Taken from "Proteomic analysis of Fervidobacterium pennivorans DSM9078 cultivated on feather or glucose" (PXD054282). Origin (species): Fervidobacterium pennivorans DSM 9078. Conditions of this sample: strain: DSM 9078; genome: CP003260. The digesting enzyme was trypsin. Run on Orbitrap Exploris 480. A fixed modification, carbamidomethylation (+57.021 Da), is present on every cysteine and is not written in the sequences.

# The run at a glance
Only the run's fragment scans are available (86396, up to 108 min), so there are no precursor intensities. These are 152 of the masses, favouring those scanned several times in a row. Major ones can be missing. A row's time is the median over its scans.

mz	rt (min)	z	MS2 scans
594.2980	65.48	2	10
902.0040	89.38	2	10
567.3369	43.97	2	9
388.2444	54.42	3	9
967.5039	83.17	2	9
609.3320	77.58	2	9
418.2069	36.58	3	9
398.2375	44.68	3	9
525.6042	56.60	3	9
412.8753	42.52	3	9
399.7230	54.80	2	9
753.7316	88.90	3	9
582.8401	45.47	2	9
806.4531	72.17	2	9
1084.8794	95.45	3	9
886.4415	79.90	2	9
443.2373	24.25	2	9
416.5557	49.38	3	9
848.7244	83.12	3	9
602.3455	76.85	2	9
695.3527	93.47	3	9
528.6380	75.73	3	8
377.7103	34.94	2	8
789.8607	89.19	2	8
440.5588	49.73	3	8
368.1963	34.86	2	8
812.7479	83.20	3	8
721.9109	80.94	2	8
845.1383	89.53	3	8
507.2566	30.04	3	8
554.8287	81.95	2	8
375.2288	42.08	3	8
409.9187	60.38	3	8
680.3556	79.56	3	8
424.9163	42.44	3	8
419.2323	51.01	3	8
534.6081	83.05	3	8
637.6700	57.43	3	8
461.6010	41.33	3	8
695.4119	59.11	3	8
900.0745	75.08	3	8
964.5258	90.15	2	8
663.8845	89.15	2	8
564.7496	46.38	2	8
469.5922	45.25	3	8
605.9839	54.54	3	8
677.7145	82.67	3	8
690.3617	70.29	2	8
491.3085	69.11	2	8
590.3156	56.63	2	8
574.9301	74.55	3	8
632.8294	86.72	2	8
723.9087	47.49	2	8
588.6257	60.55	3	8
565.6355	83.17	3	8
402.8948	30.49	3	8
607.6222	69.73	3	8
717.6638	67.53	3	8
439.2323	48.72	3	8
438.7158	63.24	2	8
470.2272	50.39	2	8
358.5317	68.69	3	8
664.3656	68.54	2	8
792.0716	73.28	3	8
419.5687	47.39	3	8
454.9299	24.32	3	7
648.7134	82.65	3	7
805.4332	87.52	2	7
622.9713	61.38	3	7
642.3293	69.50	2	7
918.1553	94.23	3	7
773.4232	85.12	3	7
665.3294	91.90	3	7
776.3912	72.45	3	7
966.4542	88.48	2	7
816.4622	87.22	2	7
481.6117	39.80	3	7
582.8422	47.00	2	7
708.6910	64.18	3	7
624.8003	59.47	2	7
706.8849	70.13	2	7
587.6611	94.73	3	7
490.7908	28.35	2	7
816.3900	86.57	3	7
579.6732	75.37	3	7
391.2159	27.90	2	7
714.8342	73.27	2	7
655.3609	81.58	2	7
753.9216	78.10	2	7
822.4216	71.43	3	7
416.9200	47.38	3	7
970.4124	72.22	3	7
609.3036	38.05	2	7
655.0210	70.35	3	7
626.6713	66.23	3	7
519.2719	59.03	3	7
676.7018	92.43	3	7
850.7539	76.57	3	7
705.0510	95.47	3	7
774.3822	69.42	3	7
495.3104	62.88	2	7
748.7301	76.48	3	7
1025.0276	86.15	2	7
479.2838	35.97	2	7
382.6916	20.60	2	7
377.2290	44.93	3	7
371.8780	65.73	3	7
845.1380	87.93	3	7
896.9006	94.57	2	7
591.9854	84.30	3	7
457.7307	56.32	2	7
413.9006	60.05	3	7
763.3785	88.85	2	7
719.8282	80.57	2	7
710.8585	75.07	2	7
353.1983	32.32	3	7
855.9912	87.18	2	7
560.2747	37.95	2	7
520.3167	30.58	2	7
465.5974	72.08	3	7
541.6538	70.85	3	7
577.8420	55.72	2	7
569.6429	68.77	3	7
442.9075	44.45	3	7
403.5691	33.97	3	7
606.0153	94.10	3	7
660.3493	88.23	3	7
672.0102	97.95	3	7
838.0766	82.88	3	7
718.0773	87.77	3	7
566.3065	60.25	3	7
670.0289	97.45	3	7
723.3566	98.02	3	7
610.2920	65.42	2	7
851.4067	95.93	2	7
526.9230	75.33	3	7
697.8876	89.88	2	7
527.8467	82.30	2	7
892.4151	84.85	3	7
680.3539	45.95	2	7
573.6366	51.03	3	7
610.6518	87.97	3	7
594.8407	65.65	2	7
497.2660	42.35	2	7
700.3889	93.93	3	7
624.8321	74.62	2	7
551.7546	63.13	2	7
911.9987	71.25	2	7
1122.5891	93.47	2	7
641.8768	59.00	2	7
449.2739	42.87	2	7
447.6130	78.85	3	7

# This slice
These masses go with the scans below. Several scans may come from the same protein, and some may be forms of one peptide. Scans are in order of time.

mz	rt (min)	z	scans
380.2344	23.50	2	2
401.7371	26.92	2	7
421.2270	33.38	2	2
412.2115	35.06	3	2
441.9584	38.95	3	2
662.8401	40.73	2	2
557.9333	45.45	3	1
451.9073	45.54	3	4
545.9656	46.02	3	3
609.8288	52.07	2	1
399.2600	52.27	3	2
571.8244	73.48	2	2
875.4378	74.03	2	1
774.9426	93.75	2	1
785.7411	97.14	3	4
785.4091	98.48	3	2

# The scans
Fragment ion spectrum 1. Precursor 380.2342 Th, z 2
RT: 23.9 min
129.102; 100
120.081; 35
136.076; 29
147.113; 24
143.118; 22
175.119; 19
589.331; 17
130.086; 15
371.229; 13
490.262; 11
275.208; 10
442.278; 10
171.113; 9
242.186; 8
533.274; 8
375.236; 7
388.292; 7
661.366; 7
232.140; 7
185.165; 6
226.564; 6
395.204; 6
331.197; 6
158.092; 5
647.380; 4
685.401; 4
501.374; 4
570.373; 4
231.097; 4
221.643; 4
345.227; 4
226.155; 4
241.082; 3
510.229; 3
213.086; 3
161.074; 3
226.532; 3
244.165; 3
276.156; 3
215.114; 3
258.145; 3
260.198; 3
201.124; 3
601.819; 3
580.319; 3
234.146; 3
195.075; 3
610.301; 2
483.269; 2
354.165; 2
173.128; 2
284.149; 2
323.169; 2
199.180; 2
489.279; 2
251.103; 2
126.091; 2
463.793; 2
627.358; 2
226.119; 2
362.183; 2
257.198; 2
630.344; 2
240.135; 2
Fragment ions: none
Best match: unassigned

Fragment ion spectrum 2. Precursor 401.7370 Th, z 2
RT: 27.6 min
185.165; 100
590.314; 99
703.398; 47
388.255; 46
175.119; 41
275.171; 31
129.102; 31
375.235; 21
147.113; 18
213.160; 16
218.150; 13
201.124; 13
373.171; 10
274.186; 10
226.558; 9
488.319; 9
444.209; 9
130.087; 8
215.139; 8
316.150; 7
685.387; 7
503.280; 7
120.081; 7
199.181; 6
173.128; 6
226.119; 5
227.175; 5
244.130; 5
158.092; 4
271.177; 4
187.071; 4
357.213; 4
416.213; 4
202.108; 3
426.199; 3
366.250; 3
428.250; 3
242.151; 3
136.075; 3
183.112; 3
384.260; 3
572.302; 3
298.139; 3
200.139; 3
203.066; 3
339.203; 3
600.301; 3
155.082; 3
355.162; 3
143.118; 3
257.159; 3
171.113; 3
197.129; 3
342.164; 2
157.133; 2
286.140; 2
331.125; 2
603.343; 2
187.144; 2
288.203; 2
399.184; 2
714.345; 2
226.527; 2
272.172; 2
Fragment ions: 147.11 -> y1, 218.15 -> y2, 275.17 -> y3, 388.26 -> y4, 503.28 -> y5, 590.31 -> y6, 703.40 -> y7, 213.16 -> b2, 129.10 -> y1-H2O, 130.09 -> y1-NH3, 200.14 -> y2-H2O, 201.12 -> y2-NH3, 257.16 -> y3-H2O, 572.30 -> y6-H2O, 685.39 -> y7-H2O, 185.17 -> a2, 143.12 -> internal-LG-CO, 171.11 -> internal-LG, 203.07 -> internal-SD, 242.15 -> internal-LGA, 286.14 -> internal-DLG, 298.14 -> internal-LSD-H2O, 316.15 -> internal-LSD, 373.17 -> internal-SDLG
Best match: VLSDLGAK
Reliability: confident, 99%

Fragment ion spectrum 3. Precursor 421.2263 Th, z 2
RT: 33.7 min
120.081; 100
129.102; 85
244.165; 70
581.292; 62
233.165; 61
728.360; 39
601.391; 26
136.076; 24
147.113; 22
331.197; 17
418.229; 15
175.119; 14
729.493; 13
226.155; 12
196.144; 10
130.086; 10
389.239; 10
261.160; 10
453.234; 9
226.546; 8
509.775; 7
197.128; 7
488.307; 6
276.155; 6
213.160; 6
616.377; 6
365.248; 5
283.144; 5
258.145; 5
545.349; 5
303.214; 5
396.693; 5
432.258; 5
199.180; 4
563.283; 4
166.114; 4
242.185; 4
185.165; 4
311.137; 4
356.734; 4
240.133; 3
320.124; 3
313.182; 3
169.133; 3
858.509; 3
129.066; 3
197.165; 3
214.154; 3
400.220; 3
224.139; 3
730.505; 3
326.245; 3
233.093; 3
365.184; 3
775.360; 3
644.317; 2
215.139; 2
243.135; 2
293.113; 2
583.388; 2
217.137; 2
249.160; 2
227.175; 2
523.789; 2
Fragment ions: 147.11 -> y1, 244.17 -> y2, 331.20 -> y3, 418.23 -> y4, 581.29 -> y5, 728.36 -> y6, 261.16 -> b2, 129.10 -> y1-H2O, 130.09 -> y1-NH3, 226.16 -> y2-H2O, 400.22 -> y4-H2O, 563.28 -> y5-H2O, 233.17 -> a2, 283.14 -> internal-FY-CO, 311.14 -> internal-FY, 120.08 -> imm F, 136.08 -> imm Y
Best match: LFYSSPK
Reliability: confident, 99%

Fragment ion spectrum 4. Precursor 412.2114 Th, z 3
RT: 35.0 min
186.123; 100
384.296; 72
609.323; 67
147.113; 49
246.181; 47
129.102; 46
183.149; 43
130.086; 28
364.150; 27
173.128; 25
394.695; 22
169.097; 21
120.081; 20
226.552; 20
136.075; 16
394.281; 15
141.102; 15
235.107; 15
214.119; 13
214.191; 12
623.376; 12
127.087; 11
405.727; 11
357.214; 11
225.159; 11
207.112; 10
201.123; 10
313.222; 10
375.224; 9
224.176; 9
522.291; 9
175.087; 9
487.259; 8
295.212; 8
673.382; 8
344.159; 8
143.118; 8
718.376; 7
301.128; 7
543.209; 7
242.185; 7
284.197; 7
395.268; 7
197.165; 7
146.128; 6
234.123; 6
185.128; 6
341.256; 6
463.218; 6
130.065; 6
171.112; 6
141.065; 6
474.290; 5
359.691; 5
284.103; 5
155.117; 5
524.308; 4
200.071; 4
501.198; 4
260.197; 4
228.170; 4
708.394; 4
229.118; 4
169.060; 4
Fragment ions: 147.11 -> y1, 246.18 -> y2, 474.29 -> y4, 673.38 -> y6, 405.73 -> y7(2+), 487.26 -> y8(2+), 129.10 -> y1-H2O, 130.09 -> y1-NH3, 228.17 -> y2-H2O, 341.26 -> y3-H2O, 234.12 -> a2, 120.08 -> imm F, 136.08 -> imm Y
Best match: NFYHAQDIVK
Reliability: confident, 99%

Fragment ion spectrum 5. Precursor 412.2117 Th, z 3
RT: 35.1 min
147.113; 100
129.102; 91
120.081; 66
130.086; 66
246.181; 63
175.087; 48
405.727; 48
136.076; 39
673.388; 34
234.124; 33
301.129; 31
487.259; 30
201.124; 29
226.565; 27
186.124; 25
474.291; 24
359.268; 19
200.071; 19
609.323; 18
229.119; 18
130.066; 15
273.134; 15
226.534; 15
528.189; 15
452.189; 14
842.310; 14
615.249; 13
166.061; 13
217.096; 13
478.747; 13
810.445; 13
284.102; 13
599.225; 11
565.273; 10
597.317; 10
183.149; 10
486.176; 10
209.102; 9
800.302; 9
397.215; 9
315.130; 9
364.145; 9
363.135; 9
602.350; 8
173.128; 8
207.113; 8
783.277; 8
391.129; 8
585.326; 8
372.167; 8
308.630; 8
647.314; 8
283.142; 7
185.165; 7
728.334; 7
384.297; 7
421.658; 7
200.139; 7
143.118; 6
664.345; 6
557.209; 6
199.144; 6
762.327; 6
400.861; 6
Same precursor as scan 4 and at about the same time. Shared peaks include that scan's y1, y2, y4, y6, y7(2+) and y8(2+).
Fragment ions: 147.11 -> y1, 246.18 -> y2, 359.27 -> y3, 474.29 -> y4, 602.35 -> y5, 673.39 -> y6, 810.45 -> y7, 405.73 -> y7(2+), 487.26 -> y8(2+), 129.10 -> y1-H2O, 130.09 -> y1-NH3, 585.33 -> y5-NH3, 397.22 -> y7-NH3(2+), 478.75 -> y8-NH3(2+), 308.63 -> b5-NH3(2+), 372.17 -> b6-H2O(2+), 234.12 -> a2, 201.12 -> internal-DI-CO, 209.10 -> internal-HA, 229.12 -> internal-DI, 273.13 -> internal-YH-CO, 301.13 -> internal-YH, 315.13 -> internal-AQD, 452.19 -> internal-HAQD, 120.08 -> imm F, 136.08 -> imm Y
Best match: NFYHAQDIVK
Reliability: confident, 99%

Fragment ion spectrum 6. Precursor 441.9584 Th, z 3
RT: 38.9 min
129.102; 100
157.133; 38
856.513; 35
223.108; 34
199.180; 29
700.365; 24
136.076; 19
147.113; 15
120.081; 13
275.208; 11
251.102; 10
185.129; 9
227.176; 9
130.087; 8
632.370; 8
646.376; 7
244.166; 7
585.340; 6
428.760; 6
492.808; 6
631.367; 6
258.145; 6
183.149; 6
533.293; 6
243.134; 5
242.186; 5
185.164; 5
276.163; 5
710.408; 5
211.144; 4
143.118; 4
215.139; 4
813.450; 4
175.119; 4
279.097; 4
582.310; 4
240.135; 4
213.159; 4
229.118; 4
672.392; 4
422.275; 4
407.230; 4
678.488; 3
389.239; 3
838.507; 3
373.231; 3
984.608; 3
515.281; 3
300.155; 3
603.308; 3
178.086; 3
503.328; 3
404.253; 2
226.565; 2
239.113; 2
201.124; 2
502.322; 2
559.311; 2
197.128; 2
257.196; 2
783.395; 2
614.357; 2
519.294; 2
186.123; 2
Fragment ions: 147.11 -> y1, 275.21 -> y2, 404.25 -> y3, 533.29 -> y4, 646.38 -> y5, 856.51 -> y7, 428.76 -> y7(2+), 984.61 -> y8, 492.81 -> y8(2+), 227.18 -> b2, 678.49 -> b6, 129.10 -> y1-H2O, 130.09 -> y1-NH3, 257.20 -> y2-H2O, 515.28 -> y4-H2O, 258.15 -> y4-H2O(2+), 838.51 -> y7-H2O, 199.18 -> a2, 582.31 -> internal-PIIEE, 710.41 -> internal-PIIEEK
Best match: LLIKPIIEEKK
Reliability: confident, 99%

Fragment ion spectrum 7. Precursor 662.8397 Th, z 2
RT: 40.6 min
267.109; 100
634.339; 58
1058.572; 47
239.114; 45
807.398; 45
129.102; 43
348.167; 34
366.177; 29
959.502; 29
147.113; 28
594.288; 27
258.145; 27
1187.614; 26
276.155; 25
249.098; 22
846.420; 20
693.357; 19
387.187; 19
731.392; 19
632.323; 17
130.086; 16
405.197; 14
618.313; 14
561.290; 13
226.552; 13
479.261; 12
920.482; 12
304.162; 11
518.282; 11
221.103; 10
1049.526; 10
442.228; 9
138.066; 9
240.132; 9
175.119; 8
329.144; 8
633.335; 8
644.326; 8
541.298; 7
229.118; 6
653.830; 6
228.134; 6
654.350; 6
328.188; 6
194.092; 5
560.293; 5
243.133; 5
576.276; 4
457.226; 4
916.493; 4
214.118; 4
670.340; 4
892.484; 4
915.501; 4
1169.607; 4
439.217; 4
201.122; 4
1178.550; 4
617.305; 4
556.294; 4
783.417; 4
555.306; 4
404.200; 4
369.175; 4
Fragment ions: 147.11 -> y1, 276.16 -> y2, 405.20 -> y3, 518.28 -> y4, 632.32 -> y5, 731.39 -> y6, 846.42 -> y7, 959.50 -> y8, 1058.57 -> y9, 1187.61 -> y10, 267.11 -> b2, 366.18 -> b3, 479.26 -> b4, 594.29 -> b5, 693.36 -> b6, 807.40 -> b7, 404.20 -> b7(2+), 920.48 -> b8, 1049.53 -> b9, 129.10 -> y1-H2O, 130.09 -> y1-NH3, 258.15 -> y2-H2O, 387.19 -> y3-H2O, 1169.61 -> y10-H2O, 249.10 -> b2-H2O, 348.17 -> b3-H2O, 576.28 -> b5-H2O, 239.11 -> a2, 892.48 -> a8, 653.83 -> precursor-H2O(2+), 201.12 -> internal-EV-CO, 214.12 -> internal-VN, 228.13 -> internal-NI, 229.12 -> internal-EV, 243.13 -> internal-IE, 328.19 -> internal-VID, 329.14 -> internal-DVN, 442.23 -> internal-IDVN, 457.23 -> internal-EVID
Best match: HEVIDVNIEEK
Reliability: leaning, 75%
Other contenders: HEVIDVNLEEK (doubtful, 25%)
The sequence fits with Ile and with Leu.

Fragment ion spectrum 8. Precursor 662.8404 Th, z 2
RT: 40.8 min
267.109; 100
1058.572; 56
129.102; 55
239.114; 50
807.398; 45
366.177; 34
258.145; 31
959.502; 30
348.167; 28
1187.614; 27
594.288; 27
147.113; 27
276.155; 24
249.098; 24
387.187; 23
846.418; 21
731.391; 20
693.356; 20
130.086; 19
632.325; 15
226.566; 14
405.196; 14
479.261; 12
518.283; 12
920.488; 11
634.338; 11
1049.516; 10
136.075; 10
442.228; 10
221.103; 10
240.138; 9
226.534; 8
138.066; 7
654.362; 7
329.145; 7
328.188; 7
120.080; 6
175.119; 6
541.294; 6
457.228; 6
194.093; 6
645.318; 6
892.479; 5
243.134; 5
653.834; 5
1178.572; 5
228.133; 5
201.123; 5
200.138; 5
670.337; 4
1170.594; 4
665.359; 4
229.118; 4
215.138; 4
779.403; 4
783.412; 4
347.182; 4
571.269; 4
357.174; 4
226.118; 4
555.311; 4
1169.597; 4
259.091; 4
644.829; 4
Fragment ions: 147.11 -> y1, 276.16 -> y2, 405.20 -> y3, 518.28 -> y4, 632.33 -> y5, 731.39 -> y6, 846.42 -> y7, 959.50 -> y8, 1058.57 -> y9, 1187.61 -> y10, 267.11 -> b2, 366.18 -> b3, 479.26 -> b4, 594.29 -> b5, 693.36 -> b6, 347.18 -> b6(2+), 807.40 -> b7, 920.49 -> b8, 1049.52 -> b9, 1178.57 -> b10, 129.10 -> y1-H2O, 130.09 -> y1-NH3, 258.15 -> y2-H2O, 387.19 -> y3-H2O, 1169.60 -> y10-H2O, 1170.59 -> y10-NH3, 249.10 -> b2-H2O, 348.17 -> b3-H2O, 239.11 -> a2, 665.36 -> a6, 779.40 -> a7, 653.83 -> precursor-H2O(2+), 200.14 -> internal-NI-CO, 201.12 -> internal-EV-CO, 215.14 -> internal-IE-CO, 228.13 -> internal-NI, 229.12 -> internal-EV, 243.13 -> internal-IE, 259.09 -> internal-EE, 328.19 -> internal-VID, 329.15 -> internal-DVN, 357.17 -> internal-NIE, 442.23 -> internal-IDVN, 457.23 -> internal-EVID
Best match: HEVIDVNIEEK
Reliability: leaning, 75%
Other contenders: HEVIDVNLEEK (doubtful, 25%)
The sequence fits with Ile and with Leu.

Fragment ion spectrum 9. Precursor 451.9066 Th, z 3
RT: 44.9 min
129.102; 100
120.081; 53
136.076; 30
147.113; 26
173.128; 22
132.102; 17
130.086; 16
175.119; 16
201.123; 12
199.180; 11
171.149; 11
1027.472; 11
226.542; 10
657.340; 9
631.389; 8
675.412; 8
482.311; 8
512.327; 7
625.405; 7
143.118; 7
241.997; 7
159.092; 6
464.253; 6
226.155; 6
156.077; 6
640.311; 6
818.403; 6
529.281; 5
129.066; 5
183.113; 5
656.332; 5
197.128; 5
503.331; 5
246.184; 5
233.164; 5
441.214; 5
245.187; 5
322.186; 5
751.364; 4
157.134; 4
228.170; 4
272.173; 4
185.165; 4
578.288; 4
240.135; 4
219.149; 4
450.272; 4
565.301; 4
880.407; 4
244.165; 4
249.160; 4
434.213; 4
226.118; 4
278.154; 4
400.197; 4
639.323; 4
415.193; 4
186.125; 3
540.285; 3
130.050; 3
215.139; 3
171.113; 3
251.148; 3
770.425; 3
Fragment ions: 147.11 -> y1, 246.18 -> y2, 197.13 -> y3(2+), 450.27 -> y4, 565.30 -> y5, 751.36 -> y7, 880.41 -> y8, 1027.47 -> y9, 578.29 -> y10(2+), 129.10 -> y1-H2O, 130.09 -> y1-NH3, 228.17 -> y2-H2O, 171.15 -> a2, 120.08 -> imm F
Best match: VVKFEGEDGFVK
Reliability: confident, 99%

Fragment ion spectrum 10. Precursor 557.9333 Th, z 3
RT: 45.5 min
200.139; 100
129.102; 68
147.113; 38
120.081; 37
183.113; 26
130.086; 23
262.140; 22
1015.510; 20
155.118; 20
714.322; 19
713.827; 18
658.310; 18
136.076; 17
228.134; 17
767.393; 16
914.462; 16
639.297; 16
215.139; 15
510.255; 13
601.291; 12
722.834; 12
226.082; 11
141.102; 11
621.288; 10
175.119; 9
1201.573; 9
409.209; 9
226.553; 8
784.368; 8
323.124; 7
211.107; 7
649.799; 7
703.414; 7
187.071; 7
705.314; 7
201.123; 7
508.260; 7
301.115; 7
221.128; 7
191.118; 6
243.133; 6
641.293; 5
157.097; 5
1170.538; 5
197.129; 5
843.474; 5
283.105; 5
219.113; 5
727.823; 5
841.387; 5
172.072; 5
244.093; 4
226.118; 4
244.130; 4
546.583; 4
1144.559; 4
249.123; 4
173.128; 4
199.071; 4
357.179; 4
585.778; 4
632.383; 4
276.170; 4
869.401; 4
Fragment ions: 147.11 -> y1, 262.14 -> y2, 409.21 -> y3, 510.26 -> y4, 639.30 -> y5, 767.39 -> y6, 914.46 -> y7, 1015.51 -> y8, 508.26 -> y8(2+), 1144.56 -> y9, 1201.57 -> y10, 601.29 -> y10(2+), 658.31 -> y11(2+), 722.83 -> y12(2+), 228.13 -> b2, 357.18 -> b3, 129.10 -> y1-H2O, 130.09 -> y1-NH3, 244.13 -> y2-H2O, 621.29 -> y5-H2O, 649.80 -> y11-NH3(2+), 713.83 -> y12-H2O(2+), 714.32 -> y12-NH3(2+), 211.11 -> b2-NH3, 200.14 -> a2, 172.07 -> internal-NG, 187.07 -> internal-GE, 215.14 -> internal-LE-CO, 221.13 -> internal-TF-CO, 226.08 -> internal-EN-H2O, 243.13 -> internal-LE, 244.09 -> internal-EN, 249.12 -> internal-TF, 276.17 -> internal-FK, 283.11 -> internal-ENG-H2O, 301.12 -> internal-ENG, 120.08 -> imm F
Best match: NLENGETFKETFDK
Reliability: confident, 99%

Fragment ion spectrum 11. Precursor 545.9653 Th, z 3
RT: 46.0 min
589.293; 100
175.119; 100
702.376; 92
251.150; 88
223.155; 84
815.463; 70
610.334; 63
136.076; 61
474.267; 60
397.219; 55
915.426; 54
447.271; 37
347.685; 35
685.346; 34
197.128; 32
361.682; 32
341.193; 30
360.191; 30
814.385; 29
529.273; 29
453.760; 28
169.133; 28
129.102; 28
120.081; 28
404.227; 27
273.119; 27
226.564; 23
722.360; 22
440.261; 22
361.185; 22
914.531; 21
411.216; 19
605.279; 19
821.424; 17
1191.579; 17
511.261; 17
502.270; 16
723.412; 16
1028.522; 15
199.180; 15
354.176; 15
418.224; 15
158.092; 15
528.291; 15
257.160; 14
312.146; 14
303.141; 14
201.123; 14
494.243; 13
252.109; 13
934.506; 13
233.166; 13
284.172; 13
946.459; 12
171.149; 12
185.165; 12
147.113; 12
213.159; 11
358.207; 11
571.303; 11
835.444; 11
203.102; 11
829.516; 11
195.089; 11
Fragment ions: 175.12 -> y1, 361.19 -> y3, 474.27 -> y4, 589.29 -> y5, 702.38 -> y6, 815.46 -> y7, 914.53 -> y8, 252.11 -> b2, 494.24 -> b4, 312.15 -> b5(2+), 722.36 -> b6, 361.68 -> b6(2+), 821.42 -> b7, 411.22 -> b7(2+), 934.51 -> b8, 158.09 -> y1-NH3, 273.12 -> y2-NH3, 685.35 -> y6-NH3, 605.28 -> b5-H2O, 303.14 -> b5-H2O(2+)
Best match: HNNKEVVLIDIADR
Reliability: confident, 99%
Likely interfering peptide: HIPVYITENMVGHK/3 at m/z 546.62, with 147.11 -> y1, 251.15 -> b2, 284.17 -> y2, 341.19 -> y3, 440.26 -> y4, 447.27 -> b4, 571.30 -> y5, 610.33 -> b5, 814.39 -> y7, 1028.52 -> y9, 1191.58 -> y10

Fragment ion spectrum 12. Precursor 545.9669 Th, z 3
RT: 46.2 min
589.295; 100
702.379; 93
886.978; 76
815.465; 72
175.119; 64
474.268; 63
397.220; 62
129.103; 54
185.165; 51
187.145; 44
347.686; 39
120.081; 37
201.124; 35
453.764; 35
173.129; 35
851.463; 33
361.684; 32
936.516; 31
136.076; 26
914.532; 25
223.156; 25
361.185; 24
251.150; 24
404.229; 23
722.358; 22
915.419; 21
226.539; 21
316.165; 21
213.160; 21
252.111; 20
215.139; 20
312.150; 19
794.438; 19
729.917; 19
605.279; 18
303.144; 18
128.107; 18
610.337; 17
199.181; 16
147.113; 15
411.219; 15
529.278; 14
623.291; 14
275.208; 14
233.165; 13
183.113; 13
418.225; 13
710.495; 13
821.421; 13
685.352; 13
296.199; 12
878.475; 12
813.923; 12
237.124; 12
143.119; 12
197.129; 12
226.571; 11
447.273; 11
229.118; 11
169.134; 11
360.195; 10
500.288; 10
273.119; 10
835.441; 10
The same precursor as scan 11 and at about the same time. Shared peaks include scan 11's b7(2+), y1, y3, y4, y5, y6, y7 and y8.
Fragment ions: 175.12 -> y1, 361.19 -> y3, 474.27 -> y4, 589.30 -> y5, 702.38 -> y6, 815.47 -> y7, 914.53 -> y8, 252.11 -> b2, 623.29 -> b5, 312.15 -> b5(2+), 722.36 -> b6, 361.68 -> b6(2+), 821.42 -> b7, 411.22 -> b7(2+), 273.12 -> y2-NH3, 685.35 -> y6-NH3, 605.28 -> b5-H2O, 303.14 -> b5-H2O(2+)
Best match: HNNKEVVLIDIADR
Reliability: confident, 99%

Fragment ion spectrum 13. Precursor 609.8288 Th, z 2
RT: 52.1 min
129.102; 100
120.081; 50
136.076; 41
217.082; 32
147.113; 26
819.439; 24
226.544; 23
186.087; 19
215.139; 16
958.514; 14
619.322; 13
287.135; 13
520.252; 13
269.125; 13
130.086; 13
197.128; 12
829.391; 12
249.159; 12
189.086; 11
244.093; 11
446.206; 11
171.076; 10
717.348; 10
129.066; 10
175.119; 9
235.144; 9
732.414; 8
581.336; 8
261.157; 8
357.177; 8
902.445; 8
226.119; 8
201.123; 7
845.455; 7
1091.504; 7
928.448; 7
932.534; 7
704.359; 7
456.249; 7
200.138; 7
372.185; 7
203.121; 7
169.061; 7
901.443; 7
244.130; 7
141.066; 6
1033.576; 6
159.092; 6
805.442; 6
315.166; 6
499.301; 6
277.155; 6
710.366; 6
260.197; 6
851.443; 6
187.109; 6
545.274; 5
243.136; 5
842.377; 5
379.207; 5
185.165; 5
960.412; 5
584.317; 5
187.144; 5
Fragment ions: 147.11 -> y1, 261.16 -> y2, 520.25 -> y4, 619.32 -> y5, 732.41 -> y6, 819.44 -> y7, 932.53 -> y8, 1033.58 -> y9, 186.09 -> b2, 287.14 -> b3, 958.51 -> b9, 129.10 -> y1-H2O, 130.09 -> y1-NH3, 244.13 -> y2-NH3, 372.19 -> y3-NH3, 169.06 -> b2-NH3, 269.13 -> b3-H2O
Best match: ANTLSIVMQNK
Reliability: confident, 99%

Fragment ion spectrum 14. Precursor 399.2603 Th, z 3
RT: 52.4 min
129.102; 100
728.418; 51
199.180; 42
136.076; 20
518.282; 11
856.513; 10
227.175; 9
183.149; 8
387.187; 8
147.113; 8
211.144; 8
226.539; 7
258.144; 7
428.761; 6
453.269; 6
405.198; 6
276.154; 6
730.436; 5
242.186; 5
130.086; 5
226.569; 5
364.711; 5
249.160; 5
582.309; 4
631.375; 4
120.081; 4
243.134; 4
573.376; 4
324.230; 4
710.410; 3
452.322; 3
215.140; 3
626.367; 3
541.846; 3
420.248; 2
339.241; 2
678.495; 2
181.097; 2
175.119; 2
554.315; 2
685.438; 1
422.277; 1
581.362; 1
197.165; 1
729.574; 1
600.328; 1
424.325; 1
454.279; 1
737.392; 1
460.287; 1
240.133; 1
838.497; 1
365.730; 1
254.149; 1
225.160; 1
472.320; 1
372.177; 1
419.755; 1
Against scan 6, the neutral mass is about 128.09 Da lighter. The peaks in common include scan 6's b2, b6 and y1. Shifted by that mass, divided by the ion's charge: that scan's y3 to 276.15 (y2 here), y4 to 405.20 (y3 here), y5 to 518.28 (y4 here), y7 to 728.42 (y6 here), y7(2+) to 364.71 (y6(2+) here).
Fragment ions: 147.11 -> y1, 276.15 -> y2, 405.20 -> y3, 518.28 -> y4, 728.42 -> y6, 364.71 -> y6(2+), 856.51 -> y7, 428.76 -> y7(2+), 541.85 -> y9(2+), 227.18 -> b2, 678.50 -> b6, 129.10 -> y1-H2O, 130.09 -> y1-NH3, 258.14 -> y2-H2O, 387.19 -> y3-H2O, 710.41 -> y6-H2O, 838.50 -> y7-H2O, 419.76 -> y7-H2O(2+), 420.25 -> y7-NH3(2+), 199.18 -> a2, 183.15 -> internal-PI-CO, 211.14 -> internal-PI, 215.14 -> internal-IE-CO, 242.19 -> internal-IK, 243.13 -> internal-IE, 324.23 -> internal-PII, 339.24 -> internal-IKP, 372.18 -> internal-IEE, 452.32 -> internal-LIKP, 453.27 -> internal-PIIE, 582.31 -> internal-PIIEE
Best match: LLIKPIIEEK
Reliability: confident, 99%

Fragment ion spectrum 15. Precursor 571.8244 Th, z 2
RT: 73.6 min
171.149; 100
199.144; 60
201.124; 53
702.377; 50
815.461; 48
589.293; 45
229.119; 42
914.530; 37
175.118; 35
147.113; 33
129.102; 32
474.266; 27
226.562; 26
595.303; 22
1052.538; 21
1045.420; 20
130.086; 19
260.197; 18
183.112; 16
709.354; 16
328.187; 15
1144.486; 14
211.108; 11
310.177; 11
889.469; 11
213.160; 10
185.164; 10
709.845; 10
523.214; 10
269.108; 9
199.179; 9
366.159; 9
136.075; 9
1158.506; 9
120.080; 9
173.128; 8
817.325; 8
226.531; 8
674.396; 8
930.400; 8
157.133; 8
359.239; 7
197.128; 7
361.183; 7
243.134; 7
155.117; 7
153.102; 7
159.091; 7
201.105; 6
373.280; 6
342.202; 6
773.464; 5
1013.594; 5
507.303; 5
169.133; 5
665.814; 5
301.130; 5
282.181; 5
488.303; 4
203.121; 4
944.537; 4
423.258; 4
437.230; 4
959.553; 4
Relative to scan 11, the neutral mass is about 493.24 Da lighter. Recurring here: scan 11's y1, y3, y4, y5, y6, y7 and y8. Moved by the same mass: that scan's b6 to 229.12 (b2 here), b7 to 328.19 (b3 here).
Fragment ions: 175.12 -> y1, 361.18 -> y3, 474.27 -> y4, 589.29 -> y5, 702.38 -> y6, 815.46 -> y7, 914.53 -> y8, 1013.59 -> y9, 507.30 -> y9(2+), 229.12 -> b2, 328.19 -> b3, 211.11 -> b2-H2O, 310.18 -> b3-H2O, 423.26 -> b4-H2O, 201.12 -> a2, 342.20 -> internal-LID
Best match: EVVLIDIADR
Reliability: confident, 99%

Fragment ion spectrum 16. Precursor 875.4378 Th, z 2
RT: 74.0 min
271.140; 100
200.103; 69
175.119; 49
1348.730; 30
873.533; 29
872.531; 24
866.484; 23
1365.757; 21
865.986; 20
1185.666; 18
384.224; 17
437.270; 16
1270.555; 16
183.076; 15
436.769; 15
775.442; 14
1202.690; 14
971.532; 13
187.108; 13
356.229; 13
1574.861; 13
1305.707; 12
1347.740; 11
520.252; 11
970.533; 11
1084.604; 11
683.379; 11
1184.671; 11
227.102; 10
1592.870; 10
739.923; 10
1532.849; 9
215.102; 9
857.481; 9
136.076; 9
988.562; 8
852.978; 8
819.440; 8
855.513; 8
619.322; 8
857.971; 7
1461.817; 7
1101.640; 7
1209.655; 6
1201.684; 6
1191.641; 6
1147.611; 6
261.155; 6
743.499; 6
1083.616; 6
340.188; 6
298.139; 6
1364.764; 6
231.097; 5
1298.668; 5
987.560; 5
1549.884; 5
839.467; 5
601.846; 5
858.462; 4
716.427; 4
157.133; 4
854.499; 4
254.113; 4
Compared with scan 13, the neutral mass is about 531.22 Da heavier. Shared peaks include that scan's y2, y4, y5 and y7.
Fragment ions: 261.16 -> y2, 520.25 -> y4, 619.32 -> y5, 819.44 -> y7, 1147.61 -> y10, 215.10 -> b2, 298.14 -> b3-H2O, 187.11 -> a2
Best match: DVTESANTLSIVMQNK
Reliability: fairly confident, 90%

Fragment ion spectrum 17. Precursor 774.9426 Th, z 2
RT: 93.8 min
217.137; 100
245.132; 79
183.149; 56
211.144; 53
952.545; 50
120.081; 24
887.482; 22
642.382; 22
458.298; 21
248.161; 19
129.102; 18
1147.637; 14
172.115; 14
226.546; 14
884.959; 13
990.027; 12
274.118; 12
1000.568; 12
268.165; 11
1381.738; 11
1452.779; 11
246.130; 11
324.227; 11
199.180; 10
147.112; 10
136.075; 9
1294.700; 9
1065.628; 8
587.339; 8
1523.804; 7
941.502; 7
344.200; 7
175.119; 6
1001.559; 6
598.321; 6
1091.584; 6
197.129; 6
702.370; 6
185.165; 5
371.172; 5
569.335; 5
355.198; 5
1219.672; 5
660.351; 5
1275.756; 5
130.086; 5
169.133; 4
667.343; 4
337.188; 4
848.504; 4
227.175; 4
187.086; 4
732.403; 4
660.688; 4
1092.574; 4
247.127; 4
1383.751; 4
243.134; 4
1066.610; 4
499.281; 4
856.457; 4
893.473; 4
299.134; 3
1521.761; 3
Fragment ions: 147.11 -> y1, 642.38 -> y6, 952.55 -> y9, 1065.63 -> y10, 1275.76 -> y12, 274.12 -> b2, 371.17 -> b3, 129.10 -> y1-H2O, 130.09 -> y1-NH3
Best match: SWPIIPNVPGVELK
Reliability: fairly confident, 85%
Other contenders: anything else (doubtful, 15%)

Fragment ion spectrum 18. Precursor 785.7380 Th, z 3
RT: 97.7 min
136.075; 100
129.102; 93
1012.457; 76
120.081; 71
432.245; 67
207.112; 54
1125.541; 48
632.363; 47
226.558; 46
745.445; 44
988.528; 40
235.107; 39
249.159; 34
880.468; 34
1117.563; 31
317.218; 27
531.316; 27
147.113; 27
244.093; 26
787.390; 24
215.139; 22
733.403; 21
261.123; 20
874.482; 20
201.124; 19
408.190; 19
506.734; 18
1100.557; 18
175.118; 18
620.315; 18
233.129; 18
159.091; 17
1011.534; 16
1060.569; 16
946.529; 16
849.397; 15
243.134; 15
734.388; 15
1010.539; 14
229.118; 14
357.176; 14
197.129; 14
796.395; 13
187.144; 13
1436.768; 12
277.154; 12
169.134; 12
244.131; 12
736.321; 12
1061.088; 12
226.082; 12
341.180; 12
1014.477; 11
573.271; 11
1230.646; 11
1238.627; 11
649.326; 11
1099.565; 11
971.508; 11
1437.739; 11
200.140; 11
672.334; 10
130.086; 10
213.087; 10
Fragment ions: 147.11 -> y1, 317.22 -> y3, 432.25 -> y4, 531.32 -> y5, 632.36 -> y6, 745.45 -> y7, 874.48 -> y8, 988.53 -> y9, 1117.56 -> y10, 1230.65 -> y11, 277.15 -> b2, 649.33 -> b5, 796.40 -> b6, 1012.46 -> b8, 506.73 -> b8(2+), 1125.54 -> b9, 1238.63 -> b10, 129.10 -> y1-H2O, 130.09 -> y1-NH3, 971.51 -> y9-NH3, 1099.57 -> y10-H2O, 1100.56 -> y10-NH3, 249.16 -> a2, 187.14 -> internal-LT-CO, 197.13 -> internal-LT-H2O, 201.12 -> internal-TV, 215.14 -> internal-LT, 226.08 -> internal-EN-H2O, 229.12 -> internal-LD, 243.13 -> internal-LE, 244.09 -> internal-EN, 244.13 -> internal-DK, 357.18 -> internal-LEN, 120.08 -> imm F, 136.08 -> imm Y
Best match: YLDKEFTDILENELTVN[+0.9840]GIK
Reliability: confident, 99%

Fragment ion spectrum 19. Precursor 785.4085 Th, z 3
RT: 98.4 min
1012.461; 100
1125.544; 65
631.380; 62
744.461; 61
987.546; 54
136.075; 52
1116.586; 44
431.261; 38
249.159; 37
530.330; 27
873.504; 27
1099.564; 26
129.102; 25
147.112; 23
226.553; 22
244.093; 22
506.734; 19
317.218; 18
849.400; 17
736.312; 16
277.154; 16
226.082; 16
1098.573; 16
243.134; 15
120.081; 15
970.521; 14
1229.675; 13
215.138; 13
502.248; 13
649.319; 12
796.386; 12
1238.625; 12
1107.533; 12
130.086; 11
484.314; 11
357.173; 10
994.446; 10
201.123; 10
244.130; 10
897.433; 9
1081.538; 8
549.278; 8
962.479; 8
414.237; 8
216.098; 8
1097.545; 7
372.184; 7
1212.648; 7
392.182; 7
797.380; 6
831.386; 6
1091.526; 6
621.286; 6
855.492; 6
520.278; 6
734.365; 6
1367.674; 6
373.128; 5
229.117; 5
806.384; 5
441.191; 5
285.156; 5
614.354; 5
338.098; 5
Compared with scan 18, the neutral mass is about 0.99 Da lighter. Recurring here: that scan's b5, b6, b8, b8(2+), b9, b10, y1 and y3. Shifted by that mass: that scan's y4 to 431.26, y5 to 530.33, y6 to 631.38, y7 to 744.46, y8 to 873.50.
Fragment ions: 147.11 -> y1, 317.22 -> y3, 431.26 -> y4, 530.33 -> y5, 631.38 -> y6, 744.46 -> y7, 873.50 -> y8, 987.55 -> y9, 1116.59 -> y10, 1229.68 -> y11, 277.15 -> b2, 392.18 -> b3, 520.28 -> b4, 649.32 -> b5, 796.39 -> b6, 897.43 -> b7, 1012.46 -> b8, 506.73 -> b8(2+), 1125.54 -> b9, 1238.63 -> b10, 1367.67 -> b11, 962.48 -> b16(2+), 129.10 -> y1-H2O, 130.09 -> y1-NH3, 414.24 -> y4-NH3, 614.35 -> y6-NH3, 855.49 -> y8-H2O, 970.52 -> y9-NH3, 1098.57 -> y10-H2O, 1099.56 -> y10-NH3, 1212.65 -> y11-NH3, 994.45 -> b8-H2O, 1107.53 -> b9-H2O, 249.16 -> a2, 1097.55 -> a9, 201.12 -> internal-TV, 215.14 -> internal-LT, 216.10 -> internal-EN-CO, 226.08 -> internal-EN-H2O, 229.12 -> internal-LD, 243.13 -> internal-LE, 244.09 -> internal-EN, 244.13 -> internal-DK, 285.16 -> internal-NGI, 372.18 -> internal-TVNG, 120.08 -> imm F, 136.08 -> imm Y
Best match: YLDKEFTDILENELTVNGIK
Reliability: confident, 99%

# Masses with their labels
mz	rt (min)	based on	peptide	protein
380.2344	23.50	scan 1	unassigned	-
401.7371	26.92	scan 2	VLSDLGAK	NAD(FAD)-dependent dehydrogenase (H9UB75)
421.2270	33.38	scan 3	LFYSSPK	NAD(FAD)-dependent dehydrogenase (H9UB75)
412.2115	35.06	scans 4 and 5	NFYHAQDIVK	NAD(FAD)-dependent dehydrogenase (H9UB75)
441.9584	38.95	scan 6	LLIKPIIEEKK	groES
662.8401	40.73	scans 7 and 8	HEVIDVNIEEK (I or L uncertain)	NAD(FAD)-dependent dehydrogenase (H9UB75)
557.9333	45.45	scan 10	NLENGETFKETFDK	NAD(FAD)-dependent dehydrogenase (H9UB75)
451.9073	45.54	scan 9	VVKFEGEDGFVK	NAD(FAD)-dependent dehydrogenase (H9UB75)
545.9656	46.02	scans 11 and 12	HNNKEVVLIDIADR	NAD(FAD)-dependent dehydrogenase (H9UB75)
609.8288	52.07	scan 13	ANTLSIVMQNK	NAD(FAD)-dependent dehydrogenase (H9UB75)
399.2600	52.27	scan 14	LLIKPIIEEK	groES
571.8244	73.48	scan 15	EVVLIDIADR	NAD(FAD)-dependent dehydrogenase (H9UB75)
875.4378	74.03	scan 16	DVTESANTLSIVMQNK	NAD(FAD)-dependent dehydrogenase (H9UB75)
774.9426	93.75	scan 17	SWPIIPNVPGVELK	NAD(FAD)-dependent dehydrogenase (H9UB75)
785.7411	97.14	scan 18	YLDKEFTDILENELTVN[+0.9840]GIK	NAD(FAD)-dependent dehydrogenase (H9UB75)
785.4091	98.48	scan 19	YLDKEFTDILENELTVNGIK	NAD(FAD)-dependent dehydrogenase (H9UB75)

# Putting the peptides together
- Scans 2, 3, 4, 5, 7, 8, 9, 10, 11, 12, 13, 15, 16, 17, 18 and 19: 12 peptides of NAD(FAD)-dependent dehydrogenase (Ferpe_0639, H9UB75). These scans cover residues 59-73, 78-88, 94-107, 114-127, 134-143, 169-182, 187-206, 213-224 and 396-411 of its 447 residues.
- Scans 6 and 14: 2 peptides of Co-chaperonin GroES (groES, H9U9J5). These scans cover residues 10-20 of its 89 residues.